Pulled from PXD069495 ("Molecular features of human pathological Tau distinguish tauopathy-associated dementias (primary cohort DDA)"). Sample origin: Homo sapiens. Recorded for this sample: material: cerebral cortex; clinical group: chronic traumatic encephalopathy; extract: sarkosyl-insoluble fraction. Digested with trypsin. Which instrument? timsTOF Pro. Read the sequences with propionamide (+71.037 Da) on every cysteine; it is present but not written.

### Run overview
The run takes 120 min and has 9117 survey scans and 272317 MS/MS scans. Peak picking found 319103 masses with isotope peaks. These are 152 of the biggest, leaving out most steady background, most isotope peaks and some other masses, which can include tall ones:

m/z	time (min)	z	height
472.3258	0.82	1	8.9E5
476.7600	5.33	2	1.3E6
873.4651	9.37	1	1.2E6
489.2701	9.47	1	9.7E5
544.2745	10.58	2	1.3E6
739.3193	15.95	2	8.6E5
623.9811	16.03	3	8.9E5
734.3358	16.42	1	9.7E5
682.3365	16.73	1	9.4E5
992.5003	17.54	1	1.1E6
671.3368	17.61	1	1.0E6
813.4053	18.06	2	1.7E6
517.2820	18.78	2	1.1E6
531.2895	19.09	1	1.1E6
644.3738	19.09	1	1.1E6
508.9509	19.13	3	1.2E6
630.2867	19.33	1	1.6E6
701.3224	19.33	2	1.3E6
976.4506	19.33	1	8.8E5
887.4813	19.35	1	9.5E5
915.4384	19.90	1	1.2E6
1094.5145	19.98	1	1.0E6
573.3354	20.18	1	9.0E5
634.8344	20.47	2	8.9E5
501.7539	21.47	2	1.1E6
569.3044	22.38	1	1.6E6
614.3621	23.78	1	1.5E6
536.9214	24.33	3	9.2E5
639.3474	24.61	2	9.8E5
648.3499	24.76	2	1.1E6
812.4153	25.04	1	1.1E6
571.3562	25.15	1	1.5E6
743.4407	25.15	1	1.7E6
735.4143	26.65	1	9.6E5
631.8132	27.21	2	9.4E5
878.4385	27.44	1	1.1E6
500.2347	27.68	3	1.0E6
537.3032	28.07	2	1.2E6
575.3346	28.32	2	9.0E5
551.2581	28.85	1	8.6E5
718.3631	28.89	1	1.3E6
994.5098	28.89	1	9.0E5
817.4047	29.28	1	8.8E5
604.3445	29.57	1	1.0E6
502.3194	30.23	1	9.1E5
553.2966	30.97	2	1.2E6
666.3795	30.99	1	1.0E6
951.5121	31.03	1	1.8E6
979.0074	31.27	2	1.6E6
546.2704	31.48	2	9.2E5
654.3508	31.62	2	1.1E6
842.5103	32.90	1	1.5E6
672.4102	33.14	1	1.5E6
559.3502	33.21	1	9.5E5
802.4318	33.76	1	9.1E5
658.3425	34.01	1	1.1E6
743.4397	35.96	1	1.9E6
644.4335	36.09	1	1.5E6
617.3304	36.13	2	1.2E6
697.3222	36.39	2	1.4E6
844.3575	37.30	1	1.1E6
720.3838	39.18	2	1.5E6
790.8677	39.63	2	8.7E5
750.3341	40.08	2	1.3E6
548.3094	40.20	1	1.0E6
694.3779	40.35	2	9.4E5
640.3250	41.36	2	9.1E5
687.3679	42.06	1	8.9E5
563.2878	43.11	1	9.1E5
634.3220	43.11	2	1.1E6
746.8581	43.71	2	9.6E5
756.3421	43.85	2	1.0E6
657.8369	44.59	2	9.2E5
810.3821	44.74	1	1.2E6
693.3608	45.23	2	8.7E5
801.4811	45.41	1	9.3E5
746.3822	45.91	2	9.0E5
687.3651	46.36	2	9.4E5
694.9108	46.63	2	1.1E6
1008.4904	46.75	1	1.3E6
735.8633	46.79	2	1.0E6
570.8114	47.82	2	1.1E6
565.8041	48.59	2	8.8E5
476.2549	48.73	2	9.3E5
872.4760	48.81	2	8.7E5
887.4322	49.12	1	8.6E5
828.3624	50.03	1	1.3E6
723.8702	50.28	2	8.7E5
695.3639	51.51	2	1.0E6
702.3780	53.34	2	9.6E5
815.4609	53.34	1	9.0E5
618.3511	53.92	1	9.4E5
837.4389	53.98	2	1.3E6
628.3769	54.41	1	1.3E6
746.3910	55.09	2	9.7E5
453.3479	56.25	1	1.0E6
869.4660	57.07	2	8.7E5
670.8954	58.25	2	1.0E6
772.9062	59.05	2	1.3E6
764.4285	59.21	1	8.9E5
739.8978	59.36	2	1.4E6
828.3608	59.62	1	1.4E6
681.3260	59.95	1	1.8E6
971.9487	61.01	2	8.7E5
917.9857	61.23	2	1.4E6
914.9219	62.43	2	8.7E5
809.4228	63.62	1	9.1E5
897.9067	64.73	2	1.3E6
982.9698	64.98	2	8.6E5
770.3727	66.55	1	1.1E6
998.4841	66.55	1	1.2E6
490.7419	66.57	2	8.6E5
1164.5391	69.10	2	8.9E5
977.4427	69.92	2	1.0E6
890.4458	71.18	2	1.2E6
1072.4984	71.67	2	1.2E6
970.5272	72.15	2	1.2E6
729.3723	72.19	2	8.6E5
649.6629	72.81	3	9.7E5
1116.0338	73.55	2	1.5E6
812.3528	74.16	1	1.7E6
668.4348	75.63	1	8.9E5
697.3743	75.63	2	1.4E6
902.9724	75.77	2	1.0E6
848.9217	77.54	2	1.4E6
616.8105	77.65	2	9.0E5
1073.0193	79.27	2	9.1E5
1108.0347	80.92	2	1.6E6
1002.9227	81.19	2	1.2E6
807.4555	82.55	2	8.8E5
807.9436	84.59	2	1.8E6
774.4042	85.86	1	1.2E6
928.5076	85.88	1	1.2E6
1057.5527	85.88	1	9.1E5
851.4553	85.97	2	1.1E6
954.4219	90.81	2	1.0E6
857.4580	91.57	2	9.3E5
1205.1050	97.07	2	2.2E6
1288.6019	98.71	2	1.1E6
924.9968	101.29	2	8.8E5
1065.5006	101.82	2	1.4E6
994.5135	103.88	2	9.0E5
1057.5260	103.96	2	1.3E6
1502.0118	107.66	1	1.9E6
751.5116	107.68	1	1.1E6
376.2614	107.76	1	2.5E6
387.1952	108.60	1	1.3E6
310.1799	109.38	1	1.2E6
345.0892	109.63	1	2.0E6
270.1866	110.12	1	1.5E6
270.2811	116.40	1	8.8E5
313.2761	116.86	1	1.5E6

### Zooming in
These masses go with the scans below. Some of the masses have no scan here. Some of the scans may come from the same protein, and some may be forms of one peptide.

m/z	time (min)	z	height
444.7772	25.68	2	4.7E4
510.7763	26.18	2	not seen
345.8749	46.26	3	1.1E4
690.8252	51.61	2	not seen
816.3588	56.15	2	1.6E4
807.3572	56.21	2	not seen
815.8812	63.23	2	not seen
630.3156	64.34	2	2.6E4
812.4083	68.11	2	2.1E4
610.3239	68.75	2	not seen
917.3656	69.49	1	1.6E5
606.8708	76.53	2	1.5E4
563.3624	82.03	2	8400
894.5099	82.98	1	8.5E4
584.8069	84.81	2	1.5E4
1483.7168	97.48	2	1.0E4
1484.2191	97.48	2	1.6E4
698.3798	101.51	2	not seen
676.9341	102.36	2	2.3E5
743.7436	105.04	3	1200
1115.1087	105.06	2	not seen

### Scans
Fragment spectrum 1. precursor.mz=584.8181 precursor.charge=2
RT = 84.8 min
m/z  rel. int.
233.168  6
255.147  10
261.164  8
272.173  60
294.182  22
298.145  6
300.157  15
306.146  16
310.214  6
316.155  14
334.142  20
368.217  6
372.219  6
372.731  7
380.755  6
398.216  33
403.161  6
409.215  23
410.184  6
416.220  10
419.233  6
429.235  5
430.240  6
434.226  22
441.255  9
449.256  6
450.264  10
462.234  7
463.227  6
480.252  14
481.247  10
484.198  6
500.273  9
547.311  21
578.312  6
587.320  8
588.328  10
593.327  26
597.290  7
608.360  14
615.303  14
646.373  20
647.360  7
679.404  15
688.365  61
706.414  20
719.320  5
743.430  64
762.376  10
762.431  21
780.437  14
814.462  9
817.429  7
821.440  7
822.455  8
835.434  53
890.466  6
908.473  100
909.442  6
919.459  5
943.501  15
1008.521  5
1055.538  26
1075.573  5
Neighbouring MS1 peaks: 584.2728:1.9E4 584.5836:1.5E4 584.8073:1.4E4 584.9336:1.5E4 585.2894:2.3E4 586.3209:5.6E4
Peptide call: IFSDILADFK
How sure: 99%
Ions assigned:
* 294.18 = y2
* 409.22 = y3
* 480.25 = y4
* 593.33 = y5
* 706.41 = y6
* 821.44 = y7
* 908.47 = y8
* 1055.54 = y9
* 261.16 = b2
* 463.23 = b4
* 462.23 = y4-H2O
* 890.47 = y8-H2O
* 233.17 = a2
* 300.16 = int(LAD)
* 334.14 = int(ADF)
* 429.24 = int(SDIL)

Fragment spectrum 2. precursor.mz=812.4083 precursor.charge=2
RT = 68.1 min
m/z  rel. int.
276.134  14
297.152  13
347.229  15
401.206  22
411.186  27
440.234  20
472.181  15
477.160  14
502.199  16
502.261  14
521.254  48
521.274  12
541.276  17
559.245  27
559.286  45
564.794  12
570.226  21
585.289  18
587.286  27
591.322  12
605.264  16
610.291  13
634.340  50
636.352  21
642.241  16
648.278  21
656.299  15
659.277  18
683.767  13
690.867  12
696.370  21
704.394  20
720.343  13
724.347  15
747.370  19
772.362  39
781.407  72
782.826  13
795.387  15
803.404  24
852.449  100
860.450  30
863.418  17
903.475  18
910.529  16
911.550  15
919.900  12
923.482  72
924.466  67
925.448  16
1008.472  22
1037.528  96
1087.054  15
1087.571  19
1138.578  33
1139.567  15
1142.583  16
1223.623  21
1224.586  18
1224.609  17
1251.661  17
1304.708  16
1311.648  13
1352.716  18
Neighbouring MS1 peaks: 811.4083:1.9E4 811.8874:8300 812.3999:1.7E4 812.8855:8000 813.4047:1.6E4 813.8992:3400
Peptide call: LAESWNAAFLESSAK
How sure: 99%
Ions assigned:
* 521.25 = y5
* 634.34 = y6
* 781.41 = y7
* 852.45 = y8
* 923.48 = y9
* 1037.53 = y10
* 720.34 = y13^2
* 401.21 = b4
* 587.29 = b5
* 772.36 = b7
* 559.29 = a5
* 803.40 = precursor-H2O^2

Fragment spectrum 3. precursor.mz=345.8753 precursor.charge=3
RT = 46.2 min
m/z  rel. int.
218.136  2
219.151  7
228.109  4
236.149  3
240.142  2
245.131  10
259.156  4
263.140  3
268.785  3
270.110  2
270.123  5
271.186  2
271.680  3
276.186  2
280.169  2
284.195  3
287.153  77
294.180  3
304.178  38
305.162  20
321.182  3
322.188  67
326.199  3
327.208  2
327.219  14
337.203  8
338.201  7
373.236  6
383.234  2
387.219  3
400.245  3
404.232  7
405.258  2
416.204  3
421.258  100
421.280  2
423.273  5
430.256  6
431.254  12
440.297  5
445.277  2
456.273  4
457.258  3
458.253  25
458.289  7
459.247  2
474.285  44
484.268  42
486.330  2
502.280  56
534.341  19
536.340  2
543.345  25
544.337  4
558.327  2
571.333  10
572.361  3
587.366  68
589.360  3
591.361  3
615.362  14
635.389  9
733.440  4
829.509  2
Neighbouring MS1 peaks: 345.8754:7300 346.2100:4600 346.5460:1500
Peptide call: FRPTLVFR
How sure: 99%
Ions assigned:
* 322.19 = y2
* 421.26 = y3
* 534.34 = y4
* 635.39 = y5
* 304.18 = b2
* 502.28 = b4
* 615.36 = b5
* 431.25 = b7^2
* 305.16 = y2-NH3
* 404.23 = y3-NH3
* 287.15 = b2-NH3
* 484.27 = b4-H2O
* 373.24 = a3
* 474.29 = a4
* 587.37 = a5
* 558.33 = int(PTLVF)

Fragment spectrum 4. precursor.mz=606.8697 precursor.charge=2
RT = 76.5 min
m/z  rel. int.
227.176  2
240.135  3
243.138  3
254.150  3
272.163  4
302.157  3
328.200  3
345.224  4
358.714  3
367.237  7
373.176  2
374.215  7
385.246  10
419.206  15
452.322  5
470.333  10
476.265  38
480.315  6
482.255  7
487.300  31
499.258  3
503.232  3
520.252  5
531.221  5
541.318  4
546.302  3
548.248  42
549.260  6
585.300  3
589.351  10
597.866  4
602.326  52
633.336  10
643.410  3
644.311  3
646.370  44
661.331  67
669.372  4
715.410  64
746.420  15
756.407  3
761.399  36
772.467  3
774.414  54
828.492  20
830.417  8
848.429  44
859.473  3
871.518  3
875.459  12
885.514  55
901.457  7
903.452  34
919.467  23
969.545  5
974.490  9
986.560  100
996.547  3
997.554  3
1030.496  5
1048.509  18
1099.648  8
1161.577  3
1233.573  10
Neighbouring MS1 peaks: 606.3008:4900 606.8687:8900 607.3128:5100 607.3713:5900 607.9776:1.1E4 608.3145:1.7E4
Peptide call: LLTGLLDLQAR
How sure: 99%
Ions assigned:
* 374.22 = y3
* 487.30 = y4
* 602.33 = y5
* 715.41 = y6
* 828.49 = y7
* 885.51 = y8
* 986.56 = y9
* 1099.65 = y10
* 227.18 = b2
* 385.25 = b4
* 585.30 = y5-NH3
* 969.55 = y9-NH3
* 541.32 = y10-H2O^2
* 367.24 = b4-H2O
* 480.32 = b5-H2O
* 597.87 = precursor-H2O^2

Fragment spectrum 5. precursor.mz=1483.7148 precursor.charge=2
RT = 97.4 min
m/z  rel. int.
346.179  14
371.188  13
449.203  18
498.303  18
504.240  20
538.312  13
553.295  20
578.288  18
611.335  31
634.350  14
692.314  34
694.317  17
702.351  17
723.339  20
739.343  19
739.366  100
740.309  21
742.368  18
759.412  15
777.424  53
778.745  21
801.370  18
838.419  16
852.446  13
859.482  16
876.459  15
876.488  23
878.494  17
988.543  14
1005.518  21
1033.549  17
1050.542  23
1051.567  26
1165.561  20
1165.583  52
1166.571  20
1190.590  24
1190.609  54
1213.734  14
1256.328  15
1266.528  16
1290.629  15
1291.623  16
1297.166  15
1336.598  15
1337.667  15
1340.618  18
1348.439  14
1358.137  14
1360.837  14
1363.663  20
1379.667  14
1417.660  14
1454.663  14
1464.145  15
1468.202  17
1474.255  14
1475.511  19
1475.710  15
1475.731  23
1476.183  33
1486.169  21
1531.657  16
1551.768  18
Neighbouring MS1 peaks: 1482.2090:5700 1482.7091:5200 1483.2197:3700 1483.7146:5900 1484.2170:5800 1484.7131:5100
Peptide call: SSLTIQFVEGQFVDSYDPTIENTFTK
How sure: 90%
Ions assigned:
* 739.37 = y6
* 852.45 = y7
* 1050.54 = y9
* 1165.58 = y10
* 777.42 = b7
* 876.49 = b8
* 1005.52 = b9
* 1190.61 = b11
* 1337.67 = b12
* 1551.77 = b14
* 371.19 = b4-H2O
* 759.41 = b7-H2O
* 449.20 = int(FVDS)

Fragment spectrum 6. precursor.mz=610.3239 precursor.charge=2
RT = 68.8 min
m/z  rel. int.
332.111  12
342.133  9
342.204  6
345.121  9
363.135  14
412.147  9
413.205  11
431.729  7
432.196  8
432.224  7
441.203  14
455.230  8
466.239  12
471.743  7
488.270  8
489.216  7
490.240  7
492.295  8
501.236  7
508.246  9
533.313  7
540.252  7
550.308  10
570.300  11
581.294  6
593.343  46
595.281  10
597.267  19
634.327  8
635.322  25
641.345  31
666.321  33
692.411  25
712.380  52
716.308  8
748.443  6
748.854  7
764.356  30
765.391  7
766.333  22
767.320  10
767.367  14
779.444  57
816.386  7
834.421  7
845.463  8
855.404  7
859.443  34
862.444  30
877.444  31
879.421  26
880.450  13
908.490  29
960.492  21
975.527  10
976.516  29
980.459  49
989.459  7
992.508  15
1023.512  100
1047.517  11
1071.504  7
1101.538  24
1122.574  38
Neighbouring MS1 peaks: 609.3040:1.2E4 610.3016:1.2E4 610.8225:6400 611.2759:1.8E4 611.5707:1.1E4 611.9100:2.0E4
Peptide call: PVDESVTFIGR
How sure: 99%
Ions assigned:
* 492.30 = y4
* 593.34 = y5
* 692.41 = y6
* 779.44 = y7
* 908.49 = y8
* 1023.51 = y9
* 1122.57 = y10
* 441.20 = b4
* 413.21 = a4
* 332.11 = int(DES)

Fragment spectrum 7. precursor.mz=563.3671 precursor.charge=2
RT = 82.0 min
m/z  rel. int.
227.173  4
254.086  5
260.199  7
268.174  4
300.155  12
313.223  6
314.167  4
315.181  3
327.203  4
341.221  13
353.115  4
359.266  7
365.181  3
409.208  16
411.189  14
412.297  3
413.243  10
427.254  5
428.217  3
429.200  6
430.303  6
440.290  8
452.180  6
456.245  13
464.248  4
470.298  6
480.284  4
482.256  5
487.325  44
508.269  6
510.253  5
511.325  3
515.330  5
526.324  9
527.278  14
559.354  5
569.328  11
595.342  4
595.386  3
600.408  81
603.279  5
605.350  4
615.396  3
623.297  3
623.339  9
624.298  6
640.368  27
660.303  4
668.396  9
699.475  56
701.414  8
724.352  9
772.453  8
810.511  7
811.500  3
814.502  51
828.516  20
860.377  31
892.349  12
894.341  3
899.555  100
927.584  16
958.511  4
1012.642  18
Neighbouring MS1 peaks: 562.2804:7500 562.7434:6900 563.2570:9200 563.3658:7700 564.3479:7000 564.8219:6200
Peptide call: LLAEVINIIK
How sure: 99%
Ions assigned:
* 260.20 = y2
* 487.33 = y4
* 600.41 = y5
* 699.48 = y6
* 828.52 = y7
* 899.56 = y8
* 1012.64 = y9
* 227.17 = b2
* 427.25 = b4
* 526.32 = b5
* 470.30 = y4-NH3
* 810.51 = y7-H2O
* 811.50 = y7-NH3
* 300.16 = int(AEV)
* 327.20 = int(VIN)
* 440.29 = int(VINI)
* 456.25 = int(EVIN)

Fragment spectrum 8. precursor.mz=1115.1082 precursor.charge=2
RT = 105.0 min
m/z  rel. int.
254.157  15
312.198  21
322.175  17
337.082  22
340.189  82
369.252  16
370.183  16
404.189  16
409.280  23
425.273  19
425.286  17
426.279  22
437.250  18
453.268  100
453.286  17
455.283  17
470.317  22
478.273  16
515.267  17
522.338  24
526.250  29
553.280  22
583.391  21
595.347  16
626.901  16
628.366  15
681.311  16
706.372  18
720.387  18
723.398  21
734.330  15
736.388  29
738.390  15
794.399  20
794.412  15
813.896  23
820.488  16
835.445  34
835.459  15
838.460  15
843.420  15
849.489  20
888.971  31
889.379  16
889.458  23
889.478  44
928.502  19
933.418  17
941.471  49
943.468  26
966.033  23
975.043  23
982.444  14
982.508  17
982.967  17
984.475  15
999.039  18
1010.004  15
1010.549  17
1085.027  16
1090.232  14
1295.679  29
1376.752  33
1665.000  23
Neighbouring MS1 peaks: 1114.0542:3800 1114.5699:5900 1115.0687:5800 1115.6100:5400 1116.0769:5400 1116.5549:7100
Peptide call: IPEIPADVVGALLFLEDYVR
How sure: 90%
Ions assigned:
* 437.25 = y3
* 681.31 = y5
* 794.40 = y6
* 941.47 = y7
* 1295.68 = y11
* 888.97 = y16^2
* 340.19 = b3
* 453.27 = b4
* 736.39 = b7
* 835.46 = b8
* 1376.75 = y12-H2O
* 322.18 = b3-H2O
* 312.20 = a3
* 425.27 = a4
* 889.48 = y16^2 isotope

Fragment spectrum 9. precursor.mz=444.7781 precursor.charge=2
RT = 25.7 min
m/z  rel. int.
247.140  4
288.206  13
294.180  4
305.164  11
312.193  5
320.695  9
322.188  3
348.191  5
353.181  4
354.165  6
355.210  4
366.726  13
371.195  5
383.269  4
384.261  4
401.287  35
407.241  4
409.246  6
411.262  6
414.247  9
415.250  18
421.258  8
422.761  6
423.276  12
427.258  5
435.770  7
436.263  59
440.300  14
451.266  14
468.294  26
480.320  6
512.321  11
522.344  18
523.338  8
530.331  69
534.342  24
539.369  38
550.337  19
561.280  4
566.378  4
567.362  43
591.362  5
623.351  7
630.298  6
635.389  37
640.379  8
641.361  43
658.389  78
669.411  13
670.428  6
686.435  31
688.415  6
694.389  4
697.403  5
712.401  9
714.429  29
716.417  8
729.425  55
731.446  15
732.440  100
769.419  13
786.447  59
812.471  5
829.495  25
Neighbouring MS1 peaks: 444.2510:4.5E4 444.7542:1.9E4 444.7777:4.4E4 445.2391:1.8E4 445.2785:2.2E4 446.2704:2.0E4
Against scan 3, the neutral mass is about 147.06 Da lighter. The peaks in common include scan 3's y2, y3, y4 and y5. Shifted by that mass: that scan's b4 to 355.21 (b3 here), b5 to 468.29 (b4 here).
Peptide call: RPTLVFR
How sure: 99%
Ions assigned:
* 322.19 = y2
* 421.26 = y3
* 534.34 = y4
* 635.39 = y5
* 732.44 = y6
* 366.73 = y6^2
* 355.21 = b3
* 468.29 = b4
* 567.36 = b5
* 714.43 = b6
* 305.16 = y2-NH3
* 451.27 = b4-NH3
* 550.34 = b5-NH3
* 697.40 = b6-NH3
* 440.30 = a4
* 539.37 = a5
* 686.44 = a6
* 435.77 = precursor-H2O^2
* 436.26 = precursor-NH3^2
* 294.18 = int(PTL-H2O)
* 312.19 = int(PTL)
* 411.26 = int(PTLV)

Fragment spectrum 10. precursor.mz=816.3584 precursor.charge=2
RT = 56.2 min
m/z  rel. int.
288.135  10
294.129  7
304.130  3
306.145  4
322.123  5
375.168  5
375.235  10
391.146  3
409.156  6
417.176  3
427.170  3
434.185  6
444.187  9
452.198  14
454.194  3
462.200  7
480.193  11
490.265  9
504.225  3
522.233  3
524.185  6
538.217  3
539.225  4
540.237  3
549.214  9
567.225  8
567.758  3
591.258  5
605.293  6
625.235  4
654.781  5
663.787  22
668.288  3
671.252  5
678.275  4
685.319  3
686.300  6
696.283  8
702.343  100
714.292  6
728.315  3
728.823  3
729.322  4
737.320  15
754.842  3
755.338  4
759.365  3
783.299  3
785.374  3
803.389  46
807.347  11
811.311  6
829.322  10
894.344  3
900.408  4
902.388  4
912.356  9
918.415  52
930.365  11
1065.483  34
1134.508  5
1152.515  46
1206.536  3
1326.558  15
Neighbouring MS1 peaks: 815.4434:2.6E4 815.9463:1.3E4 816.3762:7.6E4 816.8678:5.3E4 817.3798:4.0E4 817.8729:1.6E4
Peptide call: GTFCSFDTPDDSIR
How sure: 99%
Ions assigned:
* 375.24 = y3
* 490.27 = y4
* 605.29 = y5
* 702.34 = y6
* 803.39 = y7
* 918.42 = y8
* 1065.48 = y9
* 1152.52 = y10
* 1326.56 = y11
* 663.79 = y11^2
* 737.32 = y12^2
* 306.15 = b3
* 480.19 = b4
* 567.23 = b5
* 714.29 = b6
* 829.32 = b7
* 930.37 = b8
* 685.32 = y6-NH3
* 785.37 = y7-H2O
* 900.41 = y8-H2O
* 1134.51 = y10-H2O
* 567.76 = y10-H2O^2
* 654.78 = y11-H2O^2
* 728.32 = y12-H2O^2
* 288.14 = b3-H2O
* 549.21 = b5-H2O
* 696.28 = b6-H2O
* 811.31 = b7-H2O
* 912.36 = b8-H2O
* 452.20 = a4
* 539.23 = a5
* 686.30 = a6
* 807.35 = precursor-H2O^2
* 294.13 = int(FC-CO)
* 322.12 = int(FC)
* 391.15 = int(FCS-H2O)
* 409.16 = int(FCS)
* 524.19 = int(CSFD)
* 728.82 = y12-H2O^2 isotope
* 729.32 = y12-H2O^2 2nd isotope

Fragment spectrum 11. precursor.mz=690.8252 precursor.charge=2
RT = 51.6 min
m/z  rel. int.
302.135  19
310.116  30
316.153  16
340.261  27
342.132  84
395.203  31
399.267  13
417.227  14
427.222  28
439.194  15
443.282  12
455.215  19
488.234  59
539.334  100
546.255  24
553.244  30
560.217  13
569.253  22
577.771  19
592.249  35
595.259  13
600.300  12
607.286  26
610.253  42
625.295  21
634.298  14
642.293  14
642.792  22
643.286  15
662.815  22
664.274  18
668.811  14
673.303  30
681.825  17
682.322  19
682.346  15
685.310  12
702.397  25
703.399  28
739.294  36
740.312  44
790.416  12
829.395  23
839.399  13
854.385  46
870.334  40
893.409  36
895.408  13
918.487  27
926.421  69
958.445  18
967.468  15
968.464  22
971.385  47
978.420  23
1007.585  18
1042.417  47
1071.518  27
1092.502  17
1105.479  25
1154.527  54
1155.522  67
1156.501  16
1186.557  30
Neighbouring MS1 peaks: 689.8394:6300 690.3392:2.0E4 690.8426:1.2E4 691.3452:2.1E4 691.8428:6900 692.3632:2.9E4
Peptide call: GHDLEFCLYGR
How sure: 90%
Ions assigned:
* 395.20 = y3
* 682.35 = y5
* 829.40 = y6
* 958.45 = y7
* 1071.52 = y8
* 1186.56 = y9
* 310.12 = b3
* 681.83 = precursor-H2O^2
* 682.32 = precursor-NH3^2

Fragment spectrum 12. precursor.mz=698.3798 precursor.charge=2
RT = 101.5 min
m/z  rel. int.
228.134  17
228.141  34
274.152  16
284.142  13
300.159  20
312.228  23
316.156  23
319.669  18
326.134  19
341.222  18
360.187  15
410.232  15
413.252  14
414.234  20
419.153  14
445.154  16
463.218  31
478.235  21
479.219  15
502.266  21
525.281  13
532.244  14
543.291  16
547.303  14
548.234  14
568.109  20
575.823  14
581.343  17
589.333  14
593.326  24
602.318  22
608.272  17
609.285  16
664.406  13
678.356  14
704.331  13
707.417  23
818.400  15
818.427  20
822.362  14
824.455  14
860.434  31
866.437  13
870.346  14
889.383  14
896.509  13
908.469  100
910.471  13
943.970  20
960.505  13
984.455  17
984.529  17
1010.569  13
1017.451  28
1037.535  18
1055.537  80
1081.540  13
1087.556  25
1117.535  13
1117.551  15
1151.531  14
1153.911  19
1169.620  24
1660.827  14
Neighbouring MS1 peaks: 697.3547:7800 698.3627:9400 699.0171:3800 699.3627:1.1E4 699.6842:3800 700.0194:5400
Compared with scan 1, the neutral mass is about 227.12 Da heavier. Recurring here: scan 1's y5, y8 and y9.
Peptide call: LNIFSDILADFK
How sure: 80%
Ions assigned:
* 593.33 = y5
* 908.47 = y8
* 1055.54 = y9
* 228.13 = b2
* 463.22 = y4-NH3
* 1037.54 = y9-H2O

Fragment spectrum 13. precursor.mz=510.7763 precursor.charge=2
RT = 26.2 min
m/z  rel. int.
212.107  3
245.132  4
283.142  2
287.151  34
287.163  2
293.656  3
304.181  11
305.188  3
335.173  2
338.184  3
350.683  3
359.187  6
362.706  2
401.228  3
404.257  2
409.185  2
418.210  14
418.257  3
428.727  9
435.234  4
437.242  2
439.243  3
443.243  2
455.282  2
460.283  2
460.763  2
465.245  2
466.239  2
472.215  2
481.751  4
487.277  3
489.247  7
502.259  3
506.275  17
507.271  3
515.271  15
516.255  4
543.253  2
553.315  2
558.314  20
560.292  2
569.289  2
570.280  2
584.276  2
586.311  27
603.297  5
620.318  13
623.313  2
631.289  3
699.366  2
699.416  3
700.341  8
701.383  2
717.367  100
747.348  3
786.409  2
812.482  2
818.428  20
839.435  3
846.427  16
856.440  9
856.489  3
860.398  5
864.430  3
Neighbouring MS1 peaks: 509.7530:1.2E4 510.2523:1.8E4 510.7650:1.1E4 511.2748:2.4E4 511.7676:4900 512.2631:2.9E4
Peptide call: FRPNAPYR
How sure: 99%
Ions assigned:
* 338.18 = y2
* 435.23 = y3
* 506.28 = y4
* 620.32 = y5
* 717.37 = y6
* 359.19 = y6^2
* 437.24 = y7^2
* 304.18 = b2
* 401.23 = b3
* 515.27 = b4
* 586.31 = b5
* 293.66 = b5^2
* 846.43 = b7
* 418.21 = y3-NH3
* 489.25 = y4-NH3
* 603.30 = y5-NH3
* 700.34 = y6-NH3
* 856.44 = y7-NH3
* 428.73 = y7-NH3^2
* 287.15 = b2-NH3
* 569.29 = b5-NH3
* 487.28 = a4
* 558.31 = a5
* 818.43 = a7
* 502.26 = precursor-NH3^2
* 283.14 = int(PNA)
* 439.24 = int(RPNA)
* 543.25 = int(PNAPY)

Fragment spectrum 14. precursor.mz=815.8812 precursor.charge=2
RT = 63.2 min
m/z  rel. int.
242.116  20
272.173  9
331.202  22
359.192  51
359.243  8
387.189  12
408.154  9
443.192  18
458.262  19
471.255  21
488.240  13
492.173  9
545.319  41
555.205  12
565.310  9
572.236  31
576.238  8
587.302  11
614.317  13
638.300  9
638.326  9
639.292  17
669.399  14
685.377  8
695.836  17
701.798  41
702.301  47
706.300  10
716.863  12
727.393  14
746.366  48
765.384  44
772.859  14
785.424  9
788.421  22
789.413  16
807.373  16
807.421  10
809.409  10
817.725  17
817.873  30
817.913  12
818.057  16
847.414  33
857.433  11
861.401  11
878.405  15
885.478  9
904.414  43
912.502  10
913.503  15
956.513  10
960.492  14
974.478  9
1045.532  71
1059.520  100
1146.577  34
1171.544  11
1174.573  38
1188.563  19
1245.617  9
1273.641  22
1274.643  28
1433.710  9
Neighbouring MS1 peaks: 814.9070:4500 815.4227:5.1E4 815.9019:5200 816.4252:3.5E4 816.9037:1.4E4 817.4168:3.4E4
Peptide call: ANEQEPCGWWLAR
How sure: 90%
Ions assigned:
* 359.24 = y3
* 545.32 = y4
* 788.42 = y6
* 1059.52 = y8
* 1188.56 = y9
* 443.19 = b4
* 572.24 = b5
* 1171.54 = y9-NH3
* 555.21 = b5-NH3
* 807.37 = precursor-NH3^2

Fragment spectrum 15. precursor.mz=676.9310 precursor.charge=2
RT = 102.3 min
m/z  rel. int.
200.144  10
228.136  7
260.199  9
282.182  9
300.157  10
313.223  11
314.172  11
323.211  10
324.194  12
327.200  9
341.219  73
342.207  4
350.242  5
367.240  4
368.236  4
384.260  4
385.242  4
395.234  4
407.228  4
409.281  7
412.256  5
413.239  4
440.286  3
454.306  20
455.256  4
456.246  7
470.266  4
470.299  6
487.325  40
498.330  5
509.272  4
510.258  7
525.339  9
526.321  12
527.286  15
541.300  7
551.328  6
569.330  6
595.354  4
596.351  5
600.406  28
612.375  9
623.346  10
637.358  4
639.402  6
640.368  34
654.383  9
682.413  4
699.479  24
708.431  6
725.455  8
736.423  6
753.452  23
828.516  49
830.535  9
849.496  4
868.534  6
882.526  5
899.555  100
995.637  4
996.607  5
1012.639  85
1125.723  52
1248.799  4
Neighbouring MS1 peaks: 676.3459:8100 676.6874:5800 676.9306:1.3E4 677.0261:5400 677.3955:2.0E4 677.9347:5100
Relative to scan 7, this peptide measures about 227.13 Da heavier. Recurring here: scan 7's y2, y4, y5, y6, y7, y8 and y9. Shifted by that mass: scan 7's b2 to 454.31 (b4 here), b4 to 654.38 (b6 here), b5 to 753.45 (b7 here).
Peptide call: NLLLAEVINIIK
How sure: 99%
Ions assigned:
* 260.20 = y2
* 487.33 = y4
* 600.41 = y5
* 699.48 = y6
* 350.24 = y6^2
* 828.52 = y7
* 899.56 = y8
* 1012.64 = y9
* 1125.72 = y10
* 228.14 = b2
* 341.22 = b3
* 454.31 = b4
* 525.34 = b5
* 654.38 = b6
* 753.45 = b7
* 470.30 = y4-NH3
* 882.53 = y8-NH3
* 323.21 = b3-H2O
* 324.19 = b3-NH3
* 637.36 = b6-NH3
* 736.42 = b7-NH3
* 313.22 = a3
* 725.46 = a7
* 300.16 = int(AEV)
* 314.17 = int(LAE)
* 327.20 = int(VIN)
* 413.24 = int(LAEV)
* 440.29 = int(VINI)
* 456.25 = int(EVIN)

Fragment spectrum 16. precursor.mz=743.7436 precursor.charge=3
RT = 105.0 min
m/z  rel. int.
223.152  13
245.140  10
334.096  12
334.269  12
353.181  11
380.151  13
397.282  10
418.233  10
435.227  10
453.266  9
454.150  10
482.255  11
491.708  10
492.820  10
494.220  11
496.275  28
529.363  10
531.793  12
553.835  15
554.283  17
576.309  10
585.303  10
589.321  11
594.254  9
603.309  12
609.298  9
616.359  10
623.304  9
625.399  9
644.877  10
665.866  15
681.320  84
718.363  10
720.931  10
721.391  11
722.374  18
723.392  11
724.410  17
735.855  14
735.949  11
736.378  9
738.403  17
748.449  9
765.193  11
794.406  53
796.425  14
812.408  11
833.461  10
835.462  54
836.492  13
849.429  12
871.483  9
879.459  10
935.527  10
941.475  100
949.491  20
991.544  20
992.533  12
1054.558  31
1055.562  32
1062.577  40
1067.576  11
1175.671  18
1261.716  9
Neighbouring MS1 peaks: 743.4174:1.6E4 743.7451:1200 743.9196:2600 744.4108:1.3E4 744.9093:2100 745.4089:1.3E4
Same neutral mass as scan 8, in a different charge state and at about the same time. The peaks in common include that scan's b4, b7, b8, y5, y6 and y7.
Peptide call: IPEIPADVVGALLFLEDYVR
How sure: 90%
Ions assigned:
* 681.32 = y5
* 794.41 = y6
* 941.48 = y7
* 1054.56 = y8
* 453.27 = b4
* 736.38 = b7
* 835.46 = b8
* 991.54 = b10
* 1062.58 = b11
* 1175.67 = b12
* 796.43 = y14-NH3^2
* 623.30 = int(PEIPAD)
* 1055.56 = y8 isotope

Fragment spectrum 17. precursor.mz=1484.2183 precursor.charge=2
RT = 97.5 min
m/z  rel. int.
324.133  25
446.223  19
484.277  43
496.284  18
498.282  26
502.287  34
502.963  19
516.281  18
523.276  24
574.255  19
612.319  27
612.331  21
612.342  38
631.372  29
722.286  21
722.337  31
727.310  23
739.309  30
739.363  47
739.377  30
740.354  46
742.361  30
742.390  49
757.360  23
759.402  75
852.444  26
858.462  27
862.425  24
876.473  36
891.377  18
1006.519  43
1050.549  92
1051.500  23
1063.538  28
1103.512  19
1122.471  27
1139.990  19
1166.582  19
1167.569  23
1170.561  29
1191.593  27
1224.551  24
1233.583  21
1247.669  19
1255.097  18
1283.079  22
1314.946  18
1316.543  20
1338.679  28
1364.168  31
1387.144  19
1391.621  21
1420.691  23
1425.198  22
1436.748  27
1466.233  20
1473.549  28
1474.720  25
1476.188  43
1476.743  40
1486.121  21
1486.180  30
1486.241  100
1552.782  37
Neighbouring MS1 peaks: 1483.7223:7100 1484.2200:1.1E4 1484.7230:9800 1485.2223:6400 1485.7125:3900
Compared with scan 5, the neutral mass is about 1.01 Da heavier. The peaks in common include scan 5's b8, y6, y7 and y9. Moved by the same mass: scan 5's b11 to 1191.59, b12 to 1338.68, b14 to 1552.78.
Peptide call: SSLTIQFVEGQ(+0.98)FVDSYDPTIENTFTK
How sure: 55%
Runners-up: SSLTIQ(+0.98)FVEGQFVDSYDPTIENTFTK - 10%; SSLTIQFVEGQFVDSYDPTIENTFTK at M+1 - 5%
Ions assigned (top candidate):
* 496.28 = y4
* 739.36 = y6
* 852.44 = y7
* 1050.55 = y9
* 1233.58 = y21^2
* 502.29 = b5
* 876.47 = b8
* 1191.59 = b11
* 1338.68 = b12
* 1552.78 = b14
* 722.34 = y6-NH3
* 1224.55 = y21-H2O^2
* 484.28 = b5-H2O
* 612.33 = b6-H2O
* 759.40 = b7-H2O
* 858.46 = b8-H2O
* 1420.69 = b13-NH3

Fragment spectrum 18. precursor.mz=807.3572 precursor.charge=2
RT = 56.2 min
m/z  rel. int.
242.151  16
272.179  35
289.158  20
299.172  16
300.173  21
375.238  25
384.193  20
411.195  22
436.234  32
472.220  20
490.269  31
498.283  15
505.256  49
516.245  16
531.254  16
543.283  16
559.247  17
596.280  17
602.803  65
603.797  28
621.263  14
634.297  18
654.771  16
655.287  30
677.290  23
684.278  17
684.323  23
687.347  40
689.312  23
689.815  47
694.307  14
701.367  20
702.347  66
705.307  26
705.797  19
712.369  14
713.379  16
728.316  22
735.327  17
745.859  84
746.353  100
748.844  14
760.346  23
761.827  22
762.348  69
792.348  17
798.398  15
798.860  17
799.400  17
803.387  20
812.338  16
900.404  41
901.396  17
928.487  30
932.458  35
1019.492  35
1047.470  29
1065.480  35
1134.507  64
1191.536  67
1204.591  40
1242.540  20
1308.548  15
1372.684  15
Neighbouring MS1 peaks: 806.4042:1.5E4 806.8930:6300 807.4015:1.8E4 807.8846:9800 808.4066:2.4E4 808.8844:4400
Compared with scan 10, this peptide measures about 18.00 Da lighter. Recurring here: scan 10's y3, y4, y6 and y7. Moved by the same mass, divided by the ion's charge: scan 10's y8 to 900.40, y9 to 1047.47, y10 to 1134.51, y11 to 1308.55, y11^2 to 654.77.
Peptide call: GTFCSFD(-18.01)TPDDSIR
How sure: 85%
Ions assigned:
* 375.24 = y3
* 490.27 = y4
* 702.35 = y6
* 803.39 = y7
* 900.40 = y8
* 1047.47 = y9
* 1134.51 = y10
* 1308.55 = y11
* 654.77 = y11^2
* 728.32 = y12^2
* 684.32 = y6-H2O
* 559.25 = y10-NH3^2

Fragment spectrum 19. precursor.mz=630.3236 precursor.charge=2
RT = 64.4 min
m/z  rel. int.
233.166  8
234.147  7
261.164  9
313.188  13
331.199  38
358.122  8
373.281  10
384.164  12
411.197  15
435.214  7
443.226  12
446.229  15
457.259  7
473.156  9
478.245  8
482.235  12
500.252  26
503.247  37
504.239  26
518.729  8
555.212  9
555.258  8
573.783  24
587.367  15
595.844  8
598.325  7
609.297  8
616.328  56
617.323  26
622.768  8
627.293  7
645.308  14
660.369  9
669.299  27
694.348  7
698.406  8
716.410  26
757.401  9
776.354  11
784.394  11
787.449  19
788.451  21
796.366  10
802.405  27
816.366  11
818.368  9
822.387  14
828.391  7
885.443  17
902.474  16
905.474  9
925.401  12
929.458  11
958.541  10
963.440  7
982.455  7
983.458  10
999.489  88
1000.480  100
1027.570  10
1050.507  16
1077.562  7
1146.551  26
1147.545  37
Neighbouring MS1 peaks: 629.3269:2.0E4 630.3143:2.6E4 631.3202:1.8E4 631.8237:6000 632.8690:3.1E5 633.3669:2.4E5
Peptide call: IFNT(-18.01)WLGDPSK
How sure: 90%
Ions assigned:
* 234.15 = y2
* 331.20 = y3
* 446.23 = y4
* 503.25 = y5
* 616.33 = y6
* 802.41 = y7
* 885.44 = y8
* 443.23 = y8^2
* 999.49 = y9
* 500.25 = y9^2
* 1146.55 = y10
* 573.78 = y10^2
* 261.16 = b2
* 757.40 = b6
* 929.46 = b8
* 313.19 = y3-H2O
* 598.33 = y6-H2O
* 784.39 = y7-H2O
* 982.46 = y9-NH3
* 627.29 = b5-NH3
* 233.17 = a2
* 384.16 = int(NT(-18.01)W)
* 1147.55 = y10 isotope

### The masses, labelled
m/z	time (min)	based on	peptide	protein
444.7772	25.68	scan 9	RPTLVFR	ABAT
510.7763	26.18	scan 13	FRPNAPYR	ABAT
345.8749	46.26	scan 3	FRPTLVFR	ABAT
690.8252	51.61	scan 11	GHDLEFCLYGR	SORT1
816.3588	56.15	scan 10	GTFCSFDTPDDSIR	ABAT
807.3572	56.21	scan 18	GTFCSFD(-18.01)TPDDSIR	ABAT
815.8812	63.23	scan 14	ANEQEPCGWWLAR	FXR2
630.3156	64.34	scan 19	IFNT(-18.01)WLGDPSK	ABAT
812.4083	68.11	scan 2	LAESWNAAFLESSAK	RHEB
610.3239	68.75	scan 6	PVDESVTFIGR	WASHC5
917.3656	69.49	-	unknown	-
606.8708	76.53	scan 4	LLTGLLDLQAR	ABAT
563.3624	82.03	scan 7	LLAEVINIIK	ABAT
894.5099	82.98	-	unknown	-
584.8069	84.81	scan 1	IFSDILADFK	ABAT
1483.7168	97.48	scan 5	SSLTIQFVEGQFVDSYDPTIENTFTK	RHEB
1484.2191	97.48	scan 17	SSLTIQFVEGQ(+0.98)FVDSYDPTIENTFTK (uncertain)	RHEB, if the peptide is right
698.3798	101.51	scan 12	LNIFSDILADFK (uncertain)	ABAT, if the peptide is right
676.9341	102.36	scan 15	NLLLAEVINIIK	ABAT
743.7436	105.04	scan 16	IPEIPADVVGALLFLEDYVR	WASHC5
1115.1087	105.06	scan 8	IPEIPADVVGALLFLEDYVR	WASHC5

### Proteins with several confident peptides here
- Scans 1, 3, 4, 7, 9, 10, 13, 15, 18 and 19: 9 peptides of 4-aminobutyrate aminotransferase, mitochondrial (ABAT, P80404). These scans cover residues 370-400, 415-425, 437-450, 474-481 and 491-500 of its 500 residues. Scan 12 may belong here too.
- Scans 2 and 5: 2 peptides of GTP-binding protein Rheb (RHEB, Q15382). These scans cover residues 20-45 and 137-151 of its 184 residues. Scan 17 may belong here too.
- Scans 6, 8 and 16: 2 peptides of WASH complex subunit 5 (WASHC5, Q12768). These scans cover residues 813-823 and 1115-1134 of its 1159 residues.